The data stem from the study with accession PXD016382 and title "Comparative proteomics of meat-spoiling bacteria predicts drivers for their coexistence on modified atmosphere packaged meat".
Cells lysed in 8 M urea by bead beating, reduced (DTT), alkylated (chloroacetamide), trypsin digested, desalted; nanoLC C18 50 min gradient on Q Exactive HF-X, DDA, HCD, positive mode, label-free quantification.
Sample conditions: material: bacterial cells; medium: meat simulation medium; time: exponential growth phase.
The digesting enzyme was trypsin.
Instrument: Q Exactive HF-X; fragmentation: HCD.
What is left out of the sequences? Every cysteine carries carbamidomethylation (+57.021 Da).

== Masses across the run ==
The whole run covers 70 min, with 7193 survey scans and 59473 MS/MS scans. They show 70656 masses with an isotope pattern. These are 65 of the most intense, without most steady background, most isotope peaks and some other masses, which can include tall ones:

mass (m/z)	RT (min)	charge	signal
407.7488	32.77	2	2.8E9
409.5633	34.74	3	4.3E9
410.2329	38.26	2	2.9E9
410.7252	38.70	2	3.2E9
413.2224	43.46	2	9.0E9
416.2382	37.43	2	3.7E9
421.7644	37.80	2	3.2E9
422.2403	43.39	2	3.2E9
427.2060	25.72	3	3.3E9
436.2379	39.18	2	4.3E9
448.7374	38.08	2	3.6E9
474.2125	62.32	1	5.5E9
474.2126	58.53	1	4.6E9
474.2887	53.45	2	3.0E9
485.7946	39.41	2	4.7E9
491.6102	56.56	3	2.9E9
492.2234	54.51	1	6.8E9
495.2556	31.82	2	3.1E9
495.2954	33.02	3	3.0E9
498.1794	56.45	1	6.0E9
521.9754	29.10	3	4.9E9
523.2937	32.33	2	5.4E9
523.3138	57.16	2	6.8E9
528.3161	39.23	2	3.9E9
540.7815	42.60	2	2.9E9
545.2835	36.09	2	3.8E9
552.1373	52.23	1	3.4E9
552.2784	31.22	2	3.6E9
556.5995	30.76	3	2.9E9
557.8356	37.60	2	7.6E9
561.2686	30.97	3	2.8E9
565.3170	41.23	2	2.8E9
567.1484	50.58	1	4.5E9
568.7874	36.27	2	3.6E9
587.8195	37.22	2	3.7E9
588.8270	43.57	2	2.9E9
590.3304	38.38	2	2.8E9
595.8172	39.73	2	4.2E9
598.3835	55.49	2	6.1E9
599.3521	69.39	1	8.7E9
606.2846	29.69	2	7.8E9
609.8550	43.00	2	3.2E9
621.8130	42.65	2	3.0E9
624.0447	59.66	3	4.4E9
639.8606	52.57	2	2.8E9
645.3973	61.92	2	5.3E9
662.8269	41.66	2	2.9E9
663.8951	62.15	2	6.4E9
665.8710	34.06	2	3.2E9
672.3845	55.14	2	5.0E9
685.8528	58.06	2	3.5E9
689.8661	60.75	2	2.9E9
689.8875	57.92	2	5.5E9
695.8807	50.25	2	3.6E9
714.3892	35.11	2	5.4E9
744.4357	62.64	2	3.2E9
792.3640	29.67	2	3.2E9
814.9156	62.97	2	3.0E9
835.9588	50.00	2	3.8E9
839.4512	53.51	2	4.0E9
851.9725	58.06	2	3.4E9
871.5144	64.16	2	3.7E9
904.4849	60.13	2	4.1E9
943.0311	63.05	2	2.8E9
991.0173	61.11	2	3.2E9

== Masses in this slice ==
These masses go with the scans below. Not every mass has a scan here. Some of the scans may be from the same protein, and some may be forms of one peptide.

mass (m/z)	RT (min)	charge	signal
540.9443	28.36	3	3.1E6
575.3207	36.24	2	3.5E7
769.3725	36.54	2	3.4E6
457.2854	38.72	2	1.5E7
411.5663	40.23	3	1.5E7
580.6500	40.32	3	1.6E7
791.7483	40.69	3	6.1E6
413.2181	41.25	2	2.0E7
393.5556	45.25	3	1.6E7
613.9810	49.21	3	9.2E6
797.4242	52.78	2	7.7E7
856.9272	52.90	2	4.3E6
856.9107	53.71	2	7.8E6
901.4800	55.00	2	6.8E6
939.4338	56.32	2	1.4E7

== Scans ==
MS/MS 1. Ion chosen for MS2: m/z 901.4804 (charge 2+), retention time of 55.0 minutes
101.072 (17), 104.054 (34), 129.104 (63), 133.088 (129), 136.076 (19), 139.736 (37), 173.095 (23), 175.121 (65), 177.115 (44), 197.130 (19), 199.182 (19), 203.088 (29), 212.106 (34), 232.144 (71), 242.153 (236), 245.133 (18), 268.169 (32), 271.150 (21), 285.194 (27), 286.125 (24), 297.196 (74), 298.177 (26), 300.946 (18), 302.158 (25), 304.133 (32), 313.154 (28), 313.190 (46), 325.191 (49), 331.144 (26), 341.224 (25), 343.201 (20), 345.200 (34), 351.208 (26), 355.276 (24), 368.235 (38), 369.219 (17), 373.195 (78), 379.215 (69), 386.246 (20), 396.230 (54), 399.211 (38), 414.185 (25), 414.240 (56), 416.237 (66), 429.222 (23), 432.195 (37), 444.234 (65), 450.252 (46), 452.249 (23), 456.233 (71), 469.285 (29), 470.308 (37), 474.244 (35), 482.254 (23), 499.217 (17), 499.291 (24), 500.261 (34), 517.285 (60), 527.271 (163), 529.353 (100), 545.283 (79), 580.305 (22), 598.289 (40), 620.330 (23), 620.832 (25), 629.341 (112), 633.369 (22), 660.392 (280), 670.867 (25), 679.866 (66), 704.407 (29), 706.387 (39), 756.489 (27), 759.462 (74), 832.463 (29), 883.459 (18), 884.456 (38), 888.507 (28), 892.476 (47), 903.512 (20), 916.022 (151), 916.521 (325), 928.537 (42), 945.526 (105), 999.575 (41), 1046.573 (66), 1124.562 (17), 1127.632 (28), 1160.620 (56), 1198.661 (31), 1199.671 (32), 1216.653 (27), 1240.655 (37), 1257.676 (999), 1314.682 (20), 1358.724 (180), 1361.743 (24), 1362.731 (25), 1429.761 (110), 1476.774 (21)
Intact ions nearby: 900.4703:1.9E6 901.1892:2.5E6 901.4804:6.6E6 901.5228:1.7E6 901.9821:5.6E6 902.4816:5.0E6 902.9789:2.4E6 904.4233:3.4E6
Sequence: AGLMATPNTGEVPLAFGR
ID confidence: 0.99
From: ABC transporter permease (CKN69_12585, A0A2R8A1M0)
Peak identities: {"a2+": 101.072, "immonium M": 104.054, "internal-AT": 173.095, "y1+": 175.121, "internal-VP": 197.130, "internal-MA": 203.088, "internal-PN": 212.106, "y2+": 232.144, "b3+": 242.153, "internal-LM": 245.133, "internal-GLM": 302.158, "internal-TPN": 313.154, "a4+": 345.200, "b4+": 373.195, "y3+": 379.215, "a5+": 416.237, "b5+": 444.234, "y4+": 450.252, "a6+": 517.285, "b6-H2O+": 527.271, "b6+": 545.283, "internal-PNTGEV": 598.289, "y12-H2O++": 620.330, "y12-NH3++": 620.832, "y12++": 629.341, "y6+": 660.392, "y13-H2O++": 670.867, "y13++": 679.866, "y7+": 759.462, "y8+": 888.507, "prec-H2O++": 892.476, "y9+": 945.526, "y10+": 1046.573, "b12-H2O+": 1124.562, "y11+": 1160.620, "y12-NH3+": 1240.655, "y12+": 1257.676, "y13+": 1358.724, "y14+": 1429.761}

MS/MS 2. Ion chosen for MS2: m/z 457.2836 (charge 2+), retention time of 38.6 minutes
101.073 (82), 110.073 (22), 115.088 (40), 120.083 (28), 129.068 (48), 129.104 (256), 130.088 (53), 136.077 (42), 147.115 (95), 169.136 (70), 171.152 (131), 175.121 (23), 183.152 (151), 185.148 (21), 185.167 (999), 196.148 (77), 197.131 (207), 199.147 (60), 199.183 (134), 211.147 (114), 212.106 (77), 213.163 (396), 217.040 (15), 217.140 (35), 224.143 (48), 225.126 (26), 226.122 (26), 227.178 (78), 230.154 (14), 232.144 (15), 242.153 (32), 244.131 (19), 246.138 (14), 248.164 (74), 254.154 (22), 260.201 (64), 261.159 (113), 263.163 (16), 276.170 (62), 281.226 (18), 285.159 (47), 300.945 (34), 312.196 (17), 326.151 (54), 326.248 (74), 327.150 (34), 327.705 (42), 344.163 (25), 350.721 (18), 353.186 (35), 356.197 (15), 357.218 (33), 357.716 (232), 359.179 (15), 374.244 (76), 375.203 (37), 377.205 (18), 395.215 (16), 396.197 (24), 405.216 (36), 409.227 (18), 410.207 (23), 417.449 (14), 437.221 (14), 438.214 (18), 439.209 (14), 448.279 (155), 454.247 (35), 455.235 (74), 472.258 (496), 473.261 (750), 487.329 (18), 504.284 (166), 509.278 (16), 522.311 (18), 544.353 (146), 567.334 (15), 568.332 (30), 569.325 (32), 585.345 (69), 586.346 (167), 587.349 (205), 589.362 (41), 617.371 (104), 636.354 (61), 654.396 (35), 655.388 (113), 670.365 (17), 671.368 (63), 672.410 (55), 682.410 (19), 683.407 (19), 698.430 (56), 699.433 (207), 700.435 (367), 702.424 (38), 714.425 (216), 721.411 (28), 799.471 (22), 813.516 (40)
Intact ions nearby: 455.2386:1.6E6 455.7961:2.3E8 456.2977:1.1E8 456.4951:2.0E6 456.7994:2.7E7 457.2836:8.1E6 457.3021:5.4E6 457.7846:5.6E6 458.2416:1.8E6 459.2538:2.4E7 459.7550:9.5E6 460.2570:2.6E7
Sequence: QIQGINLK
ID confidence: 0.90
From: ABC transporter permease (CKN69_12585, A0A2R8A1M0)
Peak identities: {"a1+": 101.073, "y1-H2O+": 129.104, "y1-NH3+": 130.088, "y1+": 147.115, "b2-H2O+": 224.143, "b2-NH3+": 225.126, "b2+": 242.153, "y2+": 260.201, "b3-NH3+": 353.186, "y3-NH3+": 357.218, "y3+": 374.244, "b4-H2O+": 409.227, "b4-NH3+": 410.207, "prec-H2O++": 448.279, "y4+": 487.329, "b5-H2O+": 522.311, "y5+": 544.353, "b6-H2O+": 636.354, "y6-NH3+": 655.388, "y6+": 672.410}
Looks chimeric with: VIILPNNK, charge 2, m/z 455.80; its peaks: b2+ 213.163, y2+ 261.159, b3+ 326.248, y3+ 375.203, y4+ 472.258, y5+ 585.345, y6+ 698.430

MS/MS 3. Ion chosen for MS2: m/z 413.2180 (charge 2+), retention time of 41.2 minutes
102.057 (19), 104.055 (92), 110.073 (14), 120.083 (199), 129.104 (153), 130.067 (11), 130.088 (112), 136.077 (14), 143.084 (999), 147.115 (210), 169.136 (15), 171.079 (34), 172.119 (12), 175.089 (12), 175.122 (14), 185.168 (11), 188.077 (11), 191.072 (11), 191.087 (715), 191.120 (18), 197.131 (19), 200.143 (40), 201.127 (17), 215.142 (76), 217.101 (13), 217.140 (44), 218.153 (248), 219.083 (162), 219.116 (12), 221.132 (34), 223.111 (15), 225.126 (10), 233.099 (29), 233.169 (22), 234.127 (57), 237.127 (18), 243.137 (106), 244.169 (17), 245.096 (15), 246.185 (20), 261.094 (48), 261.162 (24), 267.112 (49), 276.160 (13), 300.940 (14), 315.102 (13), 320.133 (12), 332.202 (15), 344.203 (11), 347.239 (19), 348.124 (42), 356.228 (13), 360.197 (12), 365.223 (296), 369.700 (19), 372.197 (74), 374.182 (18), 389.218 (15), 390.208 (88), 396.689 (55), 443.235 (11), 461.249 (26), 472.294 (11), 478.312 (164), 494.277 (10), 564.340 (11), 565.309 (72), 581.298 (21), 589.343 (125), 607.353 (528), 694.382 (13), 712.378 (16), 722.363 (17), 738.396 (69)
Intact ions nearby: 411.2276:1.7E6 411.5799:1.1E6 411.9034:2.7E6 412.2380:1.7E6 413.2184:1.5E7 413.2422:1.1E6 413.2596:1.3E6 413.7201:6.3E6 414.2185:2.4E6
Sequence: SMEIFAK
ID confidence: 0.99
From: Acyl-CoA thioesterase (MX635_00830, A0AAW8R5C4)
Peak identities: {"immonium E": 102.057, "immonium M": 104.055, "immonium F": 120.083, "y1-H2O+": 129.104, "y1-NH3+": 130.088, "y1+": 147.115, "a2+": 191.087, "internal-FA-CO": 191.120, "y2-H2O+": 200.143, "y2-NH3+": 201.127, "internal-EI-CO": 215.142, "y2+": 218.153, "b2+": 219.083, "internal-FA": 219.116, "internal-EI-H2O": 225.126, "internal-ME-CO": 233.099, "internal-IF-CO": 233.169, "internal-EI": 243.137, "internal-ME": 261.094, "internal-IF": 261.162, "a3+": 320.133, "internal-IFA": 332.202, "b3+": 348.124, "y3+": 365.223, "y6++": 369.700, "internal-EIF-H2O": 372.197, "internal-MEI": 374.182, "internal-EIF": 390.208, "internal-EIFA": 461.249, "y4+": 478.312, "y5-H2O+": 589.343, "y5+": 607.353, "y6+": 738.396}

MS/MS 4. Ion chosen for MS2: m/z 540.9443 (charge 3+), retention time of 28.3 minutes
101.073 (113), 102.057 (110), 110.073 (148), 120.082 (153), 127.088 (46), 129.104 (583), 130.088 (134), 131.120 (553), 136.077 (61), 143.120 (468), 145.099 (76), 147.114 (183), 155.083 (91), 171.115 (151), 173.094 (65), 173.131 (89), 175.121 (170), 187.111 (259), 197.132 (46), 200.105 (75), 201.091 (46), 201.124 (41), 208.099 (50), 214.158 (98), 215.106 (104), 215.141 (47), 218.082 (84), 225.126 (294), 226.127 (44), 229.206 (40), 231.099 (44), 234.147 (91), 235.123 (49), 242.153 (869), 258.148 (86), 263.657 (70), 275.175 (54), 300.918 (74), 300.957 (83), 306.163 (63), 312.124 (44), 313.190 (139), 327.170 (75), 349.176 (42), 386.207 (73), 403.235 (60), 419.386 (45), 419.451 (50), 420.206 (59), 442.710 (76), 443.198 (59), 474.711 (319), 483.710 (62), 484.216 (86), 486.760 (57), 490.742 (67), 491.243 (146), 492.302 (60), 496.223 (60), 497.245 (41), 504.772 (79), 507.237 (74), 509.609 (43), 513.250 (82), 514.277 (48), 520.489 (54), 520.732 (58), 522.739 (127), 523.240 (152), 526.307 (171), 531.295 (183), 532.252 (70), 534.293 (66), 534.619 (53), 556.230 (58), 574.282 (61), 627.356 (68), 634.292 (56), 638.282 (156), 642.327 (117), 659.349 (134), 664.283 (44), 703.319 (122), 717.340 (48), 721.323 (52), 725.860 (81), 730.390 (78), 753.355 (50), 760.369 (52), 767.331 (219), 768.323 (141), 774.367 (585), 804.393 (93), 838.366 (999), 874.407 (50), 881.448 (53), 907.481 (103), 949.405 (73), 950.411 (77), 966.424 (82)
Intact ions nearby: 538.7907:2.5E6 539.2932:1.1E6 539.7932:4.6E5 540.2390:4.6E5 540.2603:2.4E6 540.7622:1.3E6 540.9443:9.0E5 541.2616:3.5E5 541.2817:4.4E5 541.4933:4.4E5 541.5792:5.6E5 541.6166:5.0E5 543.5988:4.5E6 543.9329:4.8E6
Sequence: GIFKENDSAQQQQK
ID confidence: 0.99
From: ABC transporter permease (CKN69_12585, A0A2R8A1M0)
Peak identities: {"immonium Q": 101.073, "immonium E": 102.057, "immonium F": 120.082, "y1-H2O+": 129.104, "y1-NH3+": 130.088, "a2+": 143.120, "y1+": 147.114, "b2+": 171.115, "y2-NH3+": 258.148, "y2+": 275.175, "y3-NH3+": 386.207, "y3+": 403.235, "y4+": 531.295, "y5-NH3+": 642.327, "y5+": 659.349, "y12-NH3++": 717.340, "y12++": 725.860, "y6+": 730.390, "b7+": 804.393, "b8-NH3+": 874.407}
Looks chimeric with: IQAEM[+15.9949]ANMR, charge 2, m/z 540.26; its peaks: y1+ 175.121, b2+ 242.153, y2+ 306.163, b3+ 313.190, y3+ 420.206, y4+ 491.243, y5+ 638.282, y6+ 767.331, y7+ 838.366, y8+ 966.424

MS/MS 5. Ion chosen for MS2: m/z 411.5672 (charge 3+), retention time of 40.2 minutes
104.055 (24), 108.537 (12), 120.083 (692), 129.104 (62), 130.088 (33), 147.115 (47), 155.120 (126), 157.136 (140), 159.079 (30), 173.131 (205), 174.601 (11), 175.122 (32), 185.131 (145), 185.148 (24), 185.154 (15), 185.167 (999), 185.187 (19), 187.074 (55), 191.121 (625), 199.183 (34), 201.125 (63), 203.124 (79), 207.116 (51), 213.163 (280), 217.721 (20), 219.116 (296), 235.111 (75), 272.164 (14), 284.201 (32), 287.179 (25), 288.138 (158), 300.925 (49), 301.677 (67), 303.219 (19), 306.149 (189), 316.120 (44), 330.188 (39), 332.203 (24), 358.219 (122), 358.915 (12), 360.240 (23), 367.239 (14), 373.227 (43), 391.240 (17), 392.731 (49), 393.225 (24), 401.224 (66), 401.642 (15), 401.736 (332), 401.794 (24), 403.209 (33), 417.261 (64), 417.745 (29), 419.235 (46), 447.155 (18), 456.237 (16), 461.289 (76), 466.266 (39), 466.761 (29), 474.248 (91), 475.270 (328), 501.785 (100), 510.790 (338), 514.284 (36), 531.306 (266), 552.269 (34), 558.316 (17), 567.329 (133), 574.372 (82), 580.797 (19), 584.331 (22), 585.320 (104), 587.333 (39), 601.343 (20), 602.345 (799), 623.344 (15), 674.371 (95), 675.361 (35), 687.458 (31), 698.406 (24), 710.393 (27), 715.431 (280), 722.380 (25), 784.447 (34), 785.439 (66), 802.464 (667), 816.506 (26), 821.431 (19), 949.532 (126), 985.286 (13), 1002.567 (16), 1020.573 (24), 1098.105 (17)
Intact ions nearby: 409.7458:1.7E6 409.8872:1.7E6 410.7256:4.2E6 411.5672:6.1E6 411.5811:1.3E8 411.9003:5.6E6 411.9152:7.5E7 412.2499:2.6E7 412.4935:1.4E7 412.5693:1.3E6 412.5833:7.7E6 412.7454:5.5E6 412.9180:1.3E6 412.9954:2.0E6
Sequence: VMGEELLTGKR
ID confidence: 0.90
From: Acyl-CoA thioesterase (MX635_00830, A0AAW8R5C4)
Peak identities: {"immonium M": 104.055, "y1+": 175.122, "a2+": 203.124, "b3+": 288.138, "y2+": 303.219, "y3+": 360.240, "y4+": 461.289, "y9++": 501.785, "y5+": 574.372, "y6+": 687.458, "y7+": 816.506, "y9+": 1002.567}
Looks chimeric with: VLAFSIANNRK, charge 3, m/z 411.58; its peaks: y1+ 147.115, b2+ 213.163, b3+ 284.201, y3+ 417.261, y4+ 531.306, y5+ 602.345, y6+ 715.431, y7+ 802.464, y8+ 949.532, y9+ 1020.573

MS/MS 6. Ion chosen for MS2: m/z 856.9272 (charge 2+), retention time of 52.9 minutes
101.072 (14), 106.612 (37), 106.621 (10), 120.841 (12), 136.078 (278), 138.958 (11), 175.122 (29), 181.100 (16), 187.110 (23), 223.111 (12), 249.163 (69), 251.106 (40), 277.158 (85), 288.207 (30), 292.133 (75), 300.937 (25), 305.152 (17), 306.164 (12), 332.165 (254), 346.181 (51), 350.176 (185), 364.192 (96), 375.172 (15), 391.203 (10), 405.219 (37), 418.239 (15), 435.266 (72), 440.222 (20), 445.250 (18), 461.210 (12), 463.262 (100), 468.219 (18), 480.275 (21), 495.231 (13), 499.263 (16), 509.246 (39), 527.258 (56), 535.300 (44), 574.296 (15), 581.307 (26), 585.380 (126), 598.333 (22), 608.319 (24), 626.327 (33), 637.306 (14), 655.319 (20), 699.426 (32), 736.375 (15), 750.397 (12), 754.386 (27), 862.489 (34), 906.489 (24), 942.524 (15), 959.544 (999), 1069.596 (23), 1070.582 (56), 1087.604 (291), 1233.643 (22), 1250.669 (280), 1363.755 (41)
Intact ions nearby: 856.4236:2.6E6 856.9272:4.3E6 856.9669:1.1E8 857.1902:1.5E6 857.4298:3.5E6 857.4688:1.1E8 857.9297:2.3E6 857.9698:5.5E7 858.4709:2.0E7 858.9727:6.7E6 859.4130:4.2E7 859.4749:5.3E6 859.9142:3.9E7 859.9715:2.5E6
Sequence: WFEDEVGVSNGAFVR with an M+1 precursor
ID confidence: 0.35
From: HesB/YadR/YfhF family protein (CKN69_11325, A0A2R8A0Y4), if the peptide is right
Peak identities: {"y1+": 175.122, "a2+": 306.164, "y7+": 750.397, "y9+": 906.489}

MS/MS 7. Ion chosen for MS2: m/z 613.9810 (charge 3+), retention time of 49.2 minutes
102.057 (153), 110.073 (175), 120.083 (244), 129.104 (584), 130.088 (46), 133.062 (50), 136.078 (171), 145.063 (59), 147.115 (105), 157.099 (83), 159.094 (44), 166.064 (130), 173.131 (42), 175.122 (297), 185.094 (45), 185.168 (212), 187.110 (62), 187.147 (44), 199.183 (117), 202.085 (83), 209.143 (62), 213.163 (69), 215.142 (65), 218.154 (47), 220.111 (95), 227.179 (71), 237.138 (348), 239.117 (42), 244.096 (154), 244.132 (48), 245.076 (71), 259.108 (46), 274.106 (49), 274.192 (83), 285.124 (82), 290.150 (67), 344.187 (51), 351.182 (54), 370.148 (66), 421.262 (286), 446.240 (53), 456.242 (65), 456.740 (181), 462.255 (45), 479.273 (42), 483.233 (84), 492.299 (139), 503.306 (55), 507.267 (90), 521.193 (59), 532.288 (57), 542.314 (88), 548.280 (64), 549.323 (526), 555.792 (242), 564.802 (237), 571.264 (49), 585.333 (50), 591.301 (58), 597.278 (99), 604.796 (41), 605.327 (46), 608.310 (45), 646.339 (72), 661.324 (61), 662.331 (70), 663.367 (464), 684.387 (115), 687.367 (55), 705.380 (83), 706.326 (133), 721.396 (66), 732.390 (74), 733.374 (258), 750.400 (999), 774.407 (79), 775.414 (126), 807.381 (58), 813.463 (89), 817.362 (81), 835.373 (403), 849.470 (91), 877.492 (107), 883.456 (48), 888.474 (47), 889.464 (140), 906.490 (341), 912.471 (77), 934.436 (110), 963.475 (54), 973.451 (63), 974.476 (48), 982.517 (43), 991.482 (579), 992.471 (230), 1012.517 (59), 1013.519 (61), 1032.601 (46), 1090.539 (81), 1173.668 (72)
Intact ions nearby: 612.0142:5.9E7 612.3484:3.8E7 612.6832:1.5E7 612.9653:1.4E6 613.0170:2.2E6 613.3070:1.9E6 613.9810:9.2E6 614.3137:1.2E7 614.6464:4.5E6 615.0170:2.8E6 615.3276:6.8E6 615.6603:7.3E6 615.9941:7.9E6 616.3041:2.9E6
Sequence: KWFEDEVGVSNGAFVR
ID confidence: 0.99
From: HesB/YadR/YfhF family protein (CKN69_11325, A0A2R8A0Y4)
Peak identities: {"immonium E": 102.057, "immonium F": 120.083, "internal-VG-CO": 129.104, "internal-VG": 157.099, "immonium W": 159.094, "y1+": 175.122, "internal-VS": 187.110, "internal-SN": 202.085, "internal-GVS": 244.132, "internal-SNG": 259.108, "y2+": 274.192, "y3+": 421.262, "b3+": 462.255, "y4+": 492.299, "internal-FEDE": 521.193, "y5+": 549.323, "b4+": 591.301, "prec-NH3+++": 608.310, "y6-NH3+": 646.339, "y6+": 663.367, "b5+": 706.326, "y7-H2O+": 732.390, "y7-NH3+": 733.374, "y7+": 750.400, "a6+": 807.381, "b6-H2O+": 817.362, "b6+": 835.373, "y8+": 849.470, "y9-H2O+": 888.474, "y9-NH3+": 889.464, "y9+": 906.490, "b7+": 934.436, "b8-H2O+": 973.451, "b9+": 1090.539}

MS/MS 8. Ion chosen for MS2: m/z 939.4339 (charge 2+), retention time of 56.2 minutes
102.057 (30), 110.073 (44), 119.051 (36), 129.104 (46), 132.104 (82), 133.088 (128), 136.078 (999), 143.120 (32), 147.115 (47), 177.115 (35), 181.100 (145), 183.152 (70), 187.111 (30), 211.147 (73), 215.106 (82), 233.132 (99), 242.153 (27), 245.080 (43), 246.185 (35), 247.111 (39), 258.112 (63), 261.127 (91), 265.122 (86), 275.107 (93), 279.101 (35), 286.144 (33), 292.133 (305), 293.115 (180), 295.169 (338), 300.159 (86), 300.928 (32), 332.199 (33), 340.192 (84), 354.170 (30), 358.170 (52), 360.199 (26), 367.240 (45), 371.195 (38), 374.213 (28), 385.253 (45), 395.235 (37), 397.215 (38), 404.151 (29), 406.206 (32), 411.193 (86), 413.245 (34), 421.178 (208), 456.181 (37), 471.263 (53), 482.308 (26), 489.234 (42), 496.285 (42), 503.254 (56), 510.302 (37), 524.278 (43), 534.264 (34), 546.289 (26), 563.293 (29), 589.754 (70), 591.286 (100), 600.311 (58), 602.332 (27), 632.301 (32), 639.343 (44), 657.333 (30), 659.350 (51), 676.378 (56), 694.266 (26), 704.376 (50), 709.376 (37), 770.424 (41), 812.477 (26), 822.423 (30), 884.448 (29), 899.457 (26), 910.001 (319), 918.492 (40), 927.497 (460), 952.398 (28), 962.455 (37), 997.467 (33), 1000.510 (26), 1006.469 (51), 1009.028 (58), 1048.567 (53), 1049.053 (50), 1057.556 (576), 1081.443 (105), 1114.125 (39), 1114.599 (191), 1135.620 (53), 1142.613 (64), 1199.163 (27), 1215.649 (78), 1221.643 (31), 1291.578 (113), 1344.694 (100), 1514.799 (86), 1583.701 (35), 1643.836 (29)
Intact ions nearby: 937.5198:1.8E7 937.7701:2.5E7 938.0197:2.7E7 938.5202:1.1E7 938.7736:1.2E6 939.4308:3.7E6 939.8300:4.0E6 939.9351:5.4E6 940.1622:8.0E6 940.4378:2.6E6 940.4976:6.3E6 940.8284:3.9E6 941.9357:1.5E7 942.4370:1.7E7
Sequence: VDYDESKDEPIYEYL
ID confidence: 0.99
From: HesB/YadR/YfhF family protein (CKN69_11325, A0A2R8A0Y4)
Peak identities: {"immonium E": 102.057, "y1+": 132.104, "immonium Y": 136.078, "a2+": 187.111, "b2+": 215.106, "y2+": 295.169, "internal-EPI": 340.192, "internal-PIY": 374.213, "y3-H2O+": 406.206, "internal-YEY": 456.181, "internal-EPIY": 503.254, "b10++": 589.754, "b8+": 952.398, "b9+": 1081.443, "b11+": 1291.578, "b13+": 1583.701}
Looks chimeric with: YQELGIPYPLEGIETPATERVENAK, charge 3, m/z 939.83; its peaks: y1+ 147.115, b2+ 292.133, y3+ 332.199, b3+ 421.178, b4+ 534.264, b5+ 591.286, y10+ 1114.599, y11+ 1215.649, y12+ 1344.694, y14+ 1514.799, y15+ 1643.836

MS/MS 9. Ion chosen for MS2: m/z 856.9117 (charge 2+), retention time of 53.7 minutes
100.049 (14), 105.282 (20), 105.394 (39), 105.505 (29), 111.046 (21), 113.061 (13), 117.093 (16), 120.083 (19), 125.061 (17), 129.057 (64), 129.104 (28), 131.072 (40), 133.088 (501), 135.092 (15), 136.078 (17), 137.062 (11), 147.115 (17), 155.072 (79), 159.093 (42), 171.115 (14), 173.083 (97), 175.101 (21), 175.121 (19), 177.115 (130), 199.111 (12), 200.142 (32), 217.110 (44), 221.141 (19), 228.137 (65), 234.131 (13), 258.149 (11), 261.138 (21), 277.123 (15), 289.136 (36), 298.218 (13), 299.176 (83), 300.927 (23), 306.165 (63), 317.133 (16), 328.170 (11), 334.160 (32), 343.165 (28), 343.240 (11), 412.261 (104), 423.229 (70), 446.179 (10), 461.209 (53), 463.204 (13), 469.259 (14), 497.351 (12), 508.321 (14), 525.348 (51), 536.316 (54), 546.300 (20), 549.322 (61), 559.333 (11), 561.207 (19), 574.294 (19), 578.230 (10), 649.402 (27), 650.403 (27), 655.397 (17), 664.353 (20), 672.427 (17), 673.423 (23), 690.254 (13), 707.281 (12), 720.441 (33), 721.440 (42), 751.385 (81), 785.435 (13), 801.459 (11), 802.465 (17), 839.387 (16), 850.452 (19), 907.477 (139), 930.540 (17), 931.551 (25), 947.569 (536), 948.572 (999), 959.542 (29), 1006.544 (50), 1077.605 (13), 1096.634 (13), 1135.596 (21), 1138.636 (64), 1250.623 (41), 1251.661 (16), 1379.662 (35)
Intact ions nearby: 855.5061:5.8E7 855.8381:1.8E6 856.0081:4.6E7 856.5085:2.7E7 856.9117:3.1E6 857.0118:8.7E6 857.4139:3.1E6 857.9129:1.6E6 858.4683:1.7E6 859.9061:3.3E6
Sequence: WFEDEVGVSN[+0.9840]GAFVR
ID confidence: 0.90
From: HesB/YadR/YfhF family protein (CKN69_11325, A0A2R8A0Y4)
Peak identities: {"immonium F": 120.083, "immonium W": 159.093, "y1+": 175.121, "a2+": 306.165, "b2+": 334.160, "b3+": 463.204, "y5+": 549.322, "b4+": 578.230, "y6+": 664.353, "b5+": 707.281, "y7+": 751.385, "y8+": 850.452, "y9+": 907.477, "y10+": 1006.544, "y11+": 1135.596, "y12+": 1250.623, "y13+": 1379.662}

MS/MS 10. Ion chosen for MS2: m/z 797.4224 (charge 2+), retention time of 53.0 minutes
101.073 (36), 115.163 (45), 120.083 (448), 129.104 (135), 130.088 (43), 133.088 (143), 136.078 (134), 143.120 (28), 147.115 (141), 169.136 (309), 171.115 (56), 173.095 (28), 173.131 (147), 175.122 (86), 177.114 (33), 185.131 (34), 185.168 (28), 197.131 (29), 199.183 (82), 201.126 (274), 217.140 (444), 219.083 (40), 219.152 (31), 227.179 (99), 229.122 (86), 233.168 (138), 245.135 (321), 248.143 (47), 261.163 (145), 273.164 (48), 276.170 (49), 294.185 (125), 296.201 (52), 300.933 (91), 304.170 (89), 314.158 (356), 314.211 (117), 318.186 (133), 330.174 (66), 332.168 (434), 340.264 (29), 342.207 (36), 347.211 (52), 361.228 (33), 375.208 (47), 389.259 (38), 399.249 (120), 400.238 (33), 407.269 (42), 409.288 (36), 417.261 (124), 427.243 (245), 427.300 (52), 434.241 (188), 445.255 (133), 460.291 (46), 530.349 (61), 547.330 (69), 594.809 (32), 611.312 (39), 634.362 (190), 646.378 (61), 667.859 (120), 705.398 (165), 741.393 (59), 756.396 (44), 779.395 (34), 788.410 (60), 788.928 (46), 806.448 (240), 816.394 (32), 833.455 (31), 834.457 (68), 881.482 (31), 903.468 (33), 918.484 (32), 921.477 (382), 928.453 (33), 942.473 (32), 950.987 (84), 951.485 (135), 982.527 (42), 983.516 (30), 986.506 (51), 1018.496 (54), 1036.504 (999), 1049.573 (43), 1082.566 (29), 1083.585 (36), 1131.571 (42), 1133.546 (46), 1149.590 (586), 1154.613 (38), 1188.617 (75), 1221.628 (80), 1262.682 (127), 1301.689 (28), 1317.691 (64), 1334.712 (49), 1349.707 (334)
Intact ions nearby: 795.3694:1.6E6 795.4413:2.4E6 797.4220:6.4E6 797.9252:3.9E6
Sequence: LMSLIDDTASISATR
ID confidence: 0.99
From: Acyl-CoA thioesterase (MX635_00830, A0AAW8R5C4)
Peak identities: {"internal-TA": 173.095, "internal-SL-CO": 173.131, "y1+": 175.122, "internal-LI-CO": 199.183, "internal-SL": 201.126, "a2+": 217.140, "internal-MS": 219.083, "internal-LI": 227.179, "internal-ID": 229.122, "b2+": 245.135, "y2+": 276.170, "internal-SLI-H2O": 296.201, "a3+": 304.170, "b3-H2O+": 314.158, "internal-SLI": 314.211, "b3+": 332.168, "internal-LID": 342.207, "y3+": 347.211, "a4+": 417.261, "b4-H2O+": 427.243, "y4+": 434.241, "b4+": 445.255, "y5+": 547.330, "y6+": 634.362, "y7+": 705.398, "prec-H2O++": 788.410, "y8+": 806.448, "y9-H2O+": 903.468, "y9+": 921.477, "b9-H2O+": 942.473, "y10-H2O+": 1018.496, "y10+": 1036.504, "y11-H2O+": 1131.571, "y11+": 1149.590, "y12+": 1262.682, "y13+": 1349.707}

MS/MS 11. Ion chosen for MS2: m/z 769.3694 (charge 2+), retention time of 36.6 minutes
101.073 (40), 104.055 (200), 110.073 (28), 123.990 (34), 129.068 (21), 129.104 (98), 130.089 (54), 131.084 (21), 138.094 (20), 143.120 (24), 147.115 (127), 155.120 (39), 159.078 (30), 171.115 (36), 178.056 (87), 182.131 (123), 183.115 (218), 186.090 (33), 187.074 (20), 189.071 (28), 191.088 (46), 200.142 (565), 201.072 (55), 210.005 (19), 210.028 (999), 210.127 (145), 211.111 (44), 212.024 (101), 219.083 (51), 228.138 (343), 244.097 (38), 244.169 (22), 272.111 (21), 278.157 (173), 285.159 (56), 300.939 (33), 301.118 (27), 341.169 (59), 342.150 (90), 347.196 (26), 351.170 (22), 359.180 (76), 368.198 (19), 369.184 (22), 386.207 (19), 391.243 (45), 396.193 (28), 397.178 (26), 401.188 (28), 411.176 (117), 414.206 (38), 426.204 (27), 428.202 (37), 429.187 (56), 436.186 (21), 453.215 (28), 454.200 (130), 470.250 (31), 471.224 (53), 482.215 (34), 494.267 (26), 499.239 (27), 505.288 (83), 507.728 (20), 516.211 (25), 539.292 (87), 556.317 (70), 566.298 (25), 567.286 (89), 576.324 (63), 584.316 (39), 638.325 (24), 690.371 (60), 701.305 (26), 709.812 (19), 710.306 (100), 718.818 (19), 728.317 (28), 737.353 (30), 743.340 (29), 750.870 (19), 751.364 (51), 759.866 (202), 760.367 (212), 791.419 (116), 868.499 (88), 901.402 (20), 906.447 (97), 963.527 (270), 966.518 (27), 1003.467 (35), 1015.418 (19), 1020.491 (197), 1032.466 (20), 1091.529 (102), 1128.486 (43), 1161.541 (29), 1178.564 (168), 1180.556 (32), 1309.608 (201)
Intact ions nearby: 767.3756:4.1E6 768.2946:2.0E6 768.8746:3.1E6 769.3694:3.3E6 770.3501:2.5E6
Sequence: QVMSANDTNANIMK with an M+1 precursor
ID confidence: 0.99
From: ABC transporter permease (CKN69_12585, A0A2R8A1M0)
Peak identities: {"a1+": 101.073, "immonium M": 104.055, "y1-H2O+": 129.104, "y1-NH3+": 130.089, "internal-SA-CO": 131.084, "y1+": 147.115, "internal-SA": 159.078, "internal-AN": 186.090, "internal-MS-CO": 191.088, "a2+": 200.142, "internal-MS-H2O": 201.072, "b2-H2O+": 210.127, "b2-NH3+": 211.111, "internal-MS": 219.083, "b2+": 228.138, "y2+": 278.157, "internal-AND": 301.118, "b3-H2O+": 341.169, "b3-NH3+": 342.150, "b3+": 359.180, "y3+": 391.243, "b4-H2O+": 428.202, "b4-NH3+": 429.187, "b5-H2O+": 499.239, "y4+": 505.288, "y5+": 576.324, "y6+": 690.371, "b7-H2O+": 728.317, "prec-H2O++": 759.866, "prec-H2O++ isotope": 760.367, "y7+": 791.419, "y8+": 906.447, "y9-NH3+": 1003.467, "y9+": 1020.491, "y10+": 1091.529, "b11-H2O+": 1128.486, "y11-NH3+": 1161.541, "y11+": 1178.564, "y12+": 1309.608}

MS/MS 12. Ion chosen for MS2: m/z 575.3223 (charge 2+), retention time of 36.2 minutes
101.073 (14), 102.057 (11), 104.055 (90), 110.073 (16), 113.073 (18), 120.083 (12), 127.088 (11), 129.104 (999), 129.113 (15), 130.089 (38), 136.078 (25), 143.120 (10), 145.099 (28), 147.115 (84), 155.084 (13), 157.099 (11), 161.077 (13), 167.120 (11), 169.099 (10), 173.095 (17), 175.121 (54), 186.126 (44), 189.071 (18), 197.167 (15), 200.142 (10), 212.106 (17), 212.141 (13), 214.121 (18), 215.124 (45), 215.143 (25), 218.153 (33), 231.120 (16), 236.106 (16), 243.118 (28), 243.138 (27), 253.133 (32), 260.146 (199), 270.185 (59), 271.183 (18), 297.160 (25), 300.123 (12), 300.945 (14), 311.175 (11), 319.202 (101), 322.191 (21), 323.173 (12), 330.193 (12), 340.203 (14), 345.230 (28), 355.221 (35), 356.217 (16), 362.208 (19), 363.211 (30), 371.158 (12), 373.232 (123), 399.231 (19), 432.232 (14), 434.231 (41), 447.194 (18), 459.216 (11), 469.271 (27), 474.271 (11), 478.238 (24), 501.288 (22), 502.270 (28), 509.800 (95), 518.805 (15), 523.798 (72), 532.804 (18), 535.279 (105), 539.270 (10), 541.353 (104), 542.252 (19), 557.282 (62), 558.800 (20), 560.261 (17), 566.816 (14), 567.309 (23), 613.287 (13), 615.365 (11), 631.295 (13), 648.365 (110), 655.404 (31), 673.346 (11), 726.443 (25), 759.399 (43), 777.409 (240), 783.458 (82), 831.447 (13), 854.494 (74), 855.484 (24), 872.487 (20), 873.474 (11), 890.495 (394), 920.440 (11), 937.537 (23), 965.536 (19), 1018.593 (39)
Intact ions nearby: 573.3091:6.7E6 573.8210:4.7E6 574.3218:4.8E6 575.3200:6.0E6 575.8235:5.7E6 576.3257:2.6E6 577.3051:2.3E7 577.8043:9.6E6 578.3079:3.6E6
Sequence: MKIEITDTAK
ID confidence: 0.99
From: HesB/YadR/YfhF family protein (CKN69_11325, A0A2R8A0Y4)
Peak identities: {"immonium E": 102.057, "immonium M": 104.055, "y1-H2O+": 129.104, "y1-NH3+": 130.089, "internal-TA-CO": 145.099, "y1+": 147.115, "internal-TA-H2O": 155.084, "internal-TA": 173.095, "y2-H2O+": 200.142, "internal-IT": 215.143, "y2+": 218.153, "b2-NH3+": 243.118, "internal-IE": 243.138, "b2+": 260.146, "y3+": 319.202, "b3-H2O+": 355.221, "b3+": 373.232, "y4+": 434.231, "internal-EITD": 459.216, "y9-NH3++": 501.288, "y9++": 509.800, "y5+": 535.279, "b5+": 615.365, "y6+": 648.365, "y7-H2O+": 759.399, "y7+": 777.409, "b7+": 831.447, "y8-H2O+": 872.487, "y8-NH3+": 873.474, "y8+": 890.495, "y9+": 1018.593}

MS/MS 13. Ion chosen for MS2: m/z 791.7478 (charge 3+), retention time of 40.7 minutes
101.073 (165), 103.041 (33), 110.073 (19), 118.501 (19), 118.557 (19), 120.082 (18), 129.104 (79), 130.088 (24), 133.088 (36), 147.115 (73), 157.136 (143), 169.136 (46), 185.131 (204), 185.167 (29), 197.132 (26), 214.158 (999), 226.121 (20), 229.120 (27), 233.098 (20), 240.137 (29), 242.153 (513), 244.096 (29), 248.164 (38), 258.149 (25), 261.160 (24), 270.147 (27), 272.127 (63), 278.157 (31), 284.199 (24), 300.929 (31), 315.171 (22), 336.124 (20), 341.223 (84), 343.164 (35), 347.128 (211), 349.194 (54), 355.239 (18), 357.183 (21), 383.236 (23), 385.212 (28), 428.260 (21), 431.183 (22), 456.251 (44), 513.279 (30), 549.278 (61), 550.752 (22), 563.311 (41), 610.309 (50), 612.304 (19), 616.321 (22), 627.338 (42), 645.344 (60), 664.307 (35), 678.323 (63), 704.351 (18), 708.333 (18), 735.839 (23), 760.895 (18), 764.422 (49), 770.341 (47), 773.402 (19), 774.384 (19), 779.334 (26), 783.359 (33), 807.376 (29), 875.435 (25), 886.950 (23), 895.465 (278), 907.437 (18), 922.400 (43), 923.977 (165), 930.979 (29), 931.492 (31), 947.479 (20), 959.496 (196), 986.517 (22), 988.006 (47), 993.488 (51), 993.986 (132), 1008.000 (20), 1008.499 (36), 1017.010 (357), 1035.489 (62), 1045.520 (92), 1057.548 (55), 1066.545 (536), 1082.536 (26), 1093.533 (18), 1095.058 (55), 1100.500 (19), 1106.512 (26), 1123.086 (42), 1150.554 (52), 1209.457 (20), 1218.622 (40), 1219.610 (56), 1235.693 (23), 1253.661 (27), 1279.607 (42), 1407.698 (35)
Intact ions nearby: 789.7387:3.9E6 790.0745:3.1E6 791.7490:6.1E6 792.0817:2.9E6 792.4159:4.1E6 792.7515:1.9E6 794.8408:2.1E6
Sequence: unassigned

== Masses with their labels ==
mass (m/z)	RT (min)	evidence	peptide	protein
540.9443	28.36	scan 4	GIFKENDSAQQQQK	ABC transporter permease (A0A2R8A1M0)
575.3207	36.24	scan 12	MKIEITDTAK	HesB/YadR/YfhF family protein (A0A2R8A0Y4)
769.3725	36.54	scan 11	QVMSANDTNANIMK with an M+1 precursor	ABC transporter permease (A0A2R8A1M0)
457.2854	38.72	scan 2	QIQGINLK	ABC transporter permease (A0A2R8A1M0)
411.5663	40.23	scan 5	VMGEELLTGKR	Acyl-CoA thioesterase (A0AAW8R5C4)
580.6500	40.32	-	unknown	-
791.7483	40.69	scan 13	unknown	-
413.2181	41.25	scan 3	SMEIFAK	Acyl-CoA thioesterase (A0AAW8R5C4)
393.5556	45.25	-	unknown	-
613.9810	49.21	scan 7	KWFEDEVGVSNGAFVR	HesB/YadR/YfhF family protein (A0A2R8A0Y4)
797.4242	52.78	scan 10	LMSLIDDTASISATR	Acyl-CoA thioesterase (A0AAW8R5C4)
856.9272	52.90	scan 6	WFEDEVGVSNGAFVR with an M+1 precursor (only a guess)	HesB/YadR/YfhF family protein (A0A2R8A0Y4), if the peptide is right
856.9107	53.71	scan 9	WFEDEVGVSN[+0.9840]GAFVR	HesB/YadR/YfhF family protein (A0A2R8A0Y4)
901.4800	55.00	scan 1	AGLMATPNTGEVPLAFGR	ABC transporter permease (A0A2R8A1M0)
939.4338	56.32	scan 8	VDYDESKDEPIYEYL	HesB/YadR/YfhF family protein (A0A2R8A0Y4)

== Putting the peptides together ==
- Scans 1, 2, 4 and 11: 4 peptides of ABC transporter permease (CKN69_12585, A0A2R8A1M0). These scans cover residues 47-60, 126-143, 231-238 and 265-278 of its 412 residues.
- Scans 3, 5 and 10: 3 peptides of Acyl-CoA thioesterase (MX635_00830, A0AAW8R5C4). These scans cover residues 39-53 and 92-109 of its 179 residues.
- Scans 7, 8, 9 and 12: 4 peptides of HesB/YadR/YfhF family protein (CKN69_11325, A0A2R8A0Y4). These scans cover residues 1-26 and 81-95 of its 95 residues. Scan 6 may belong here too.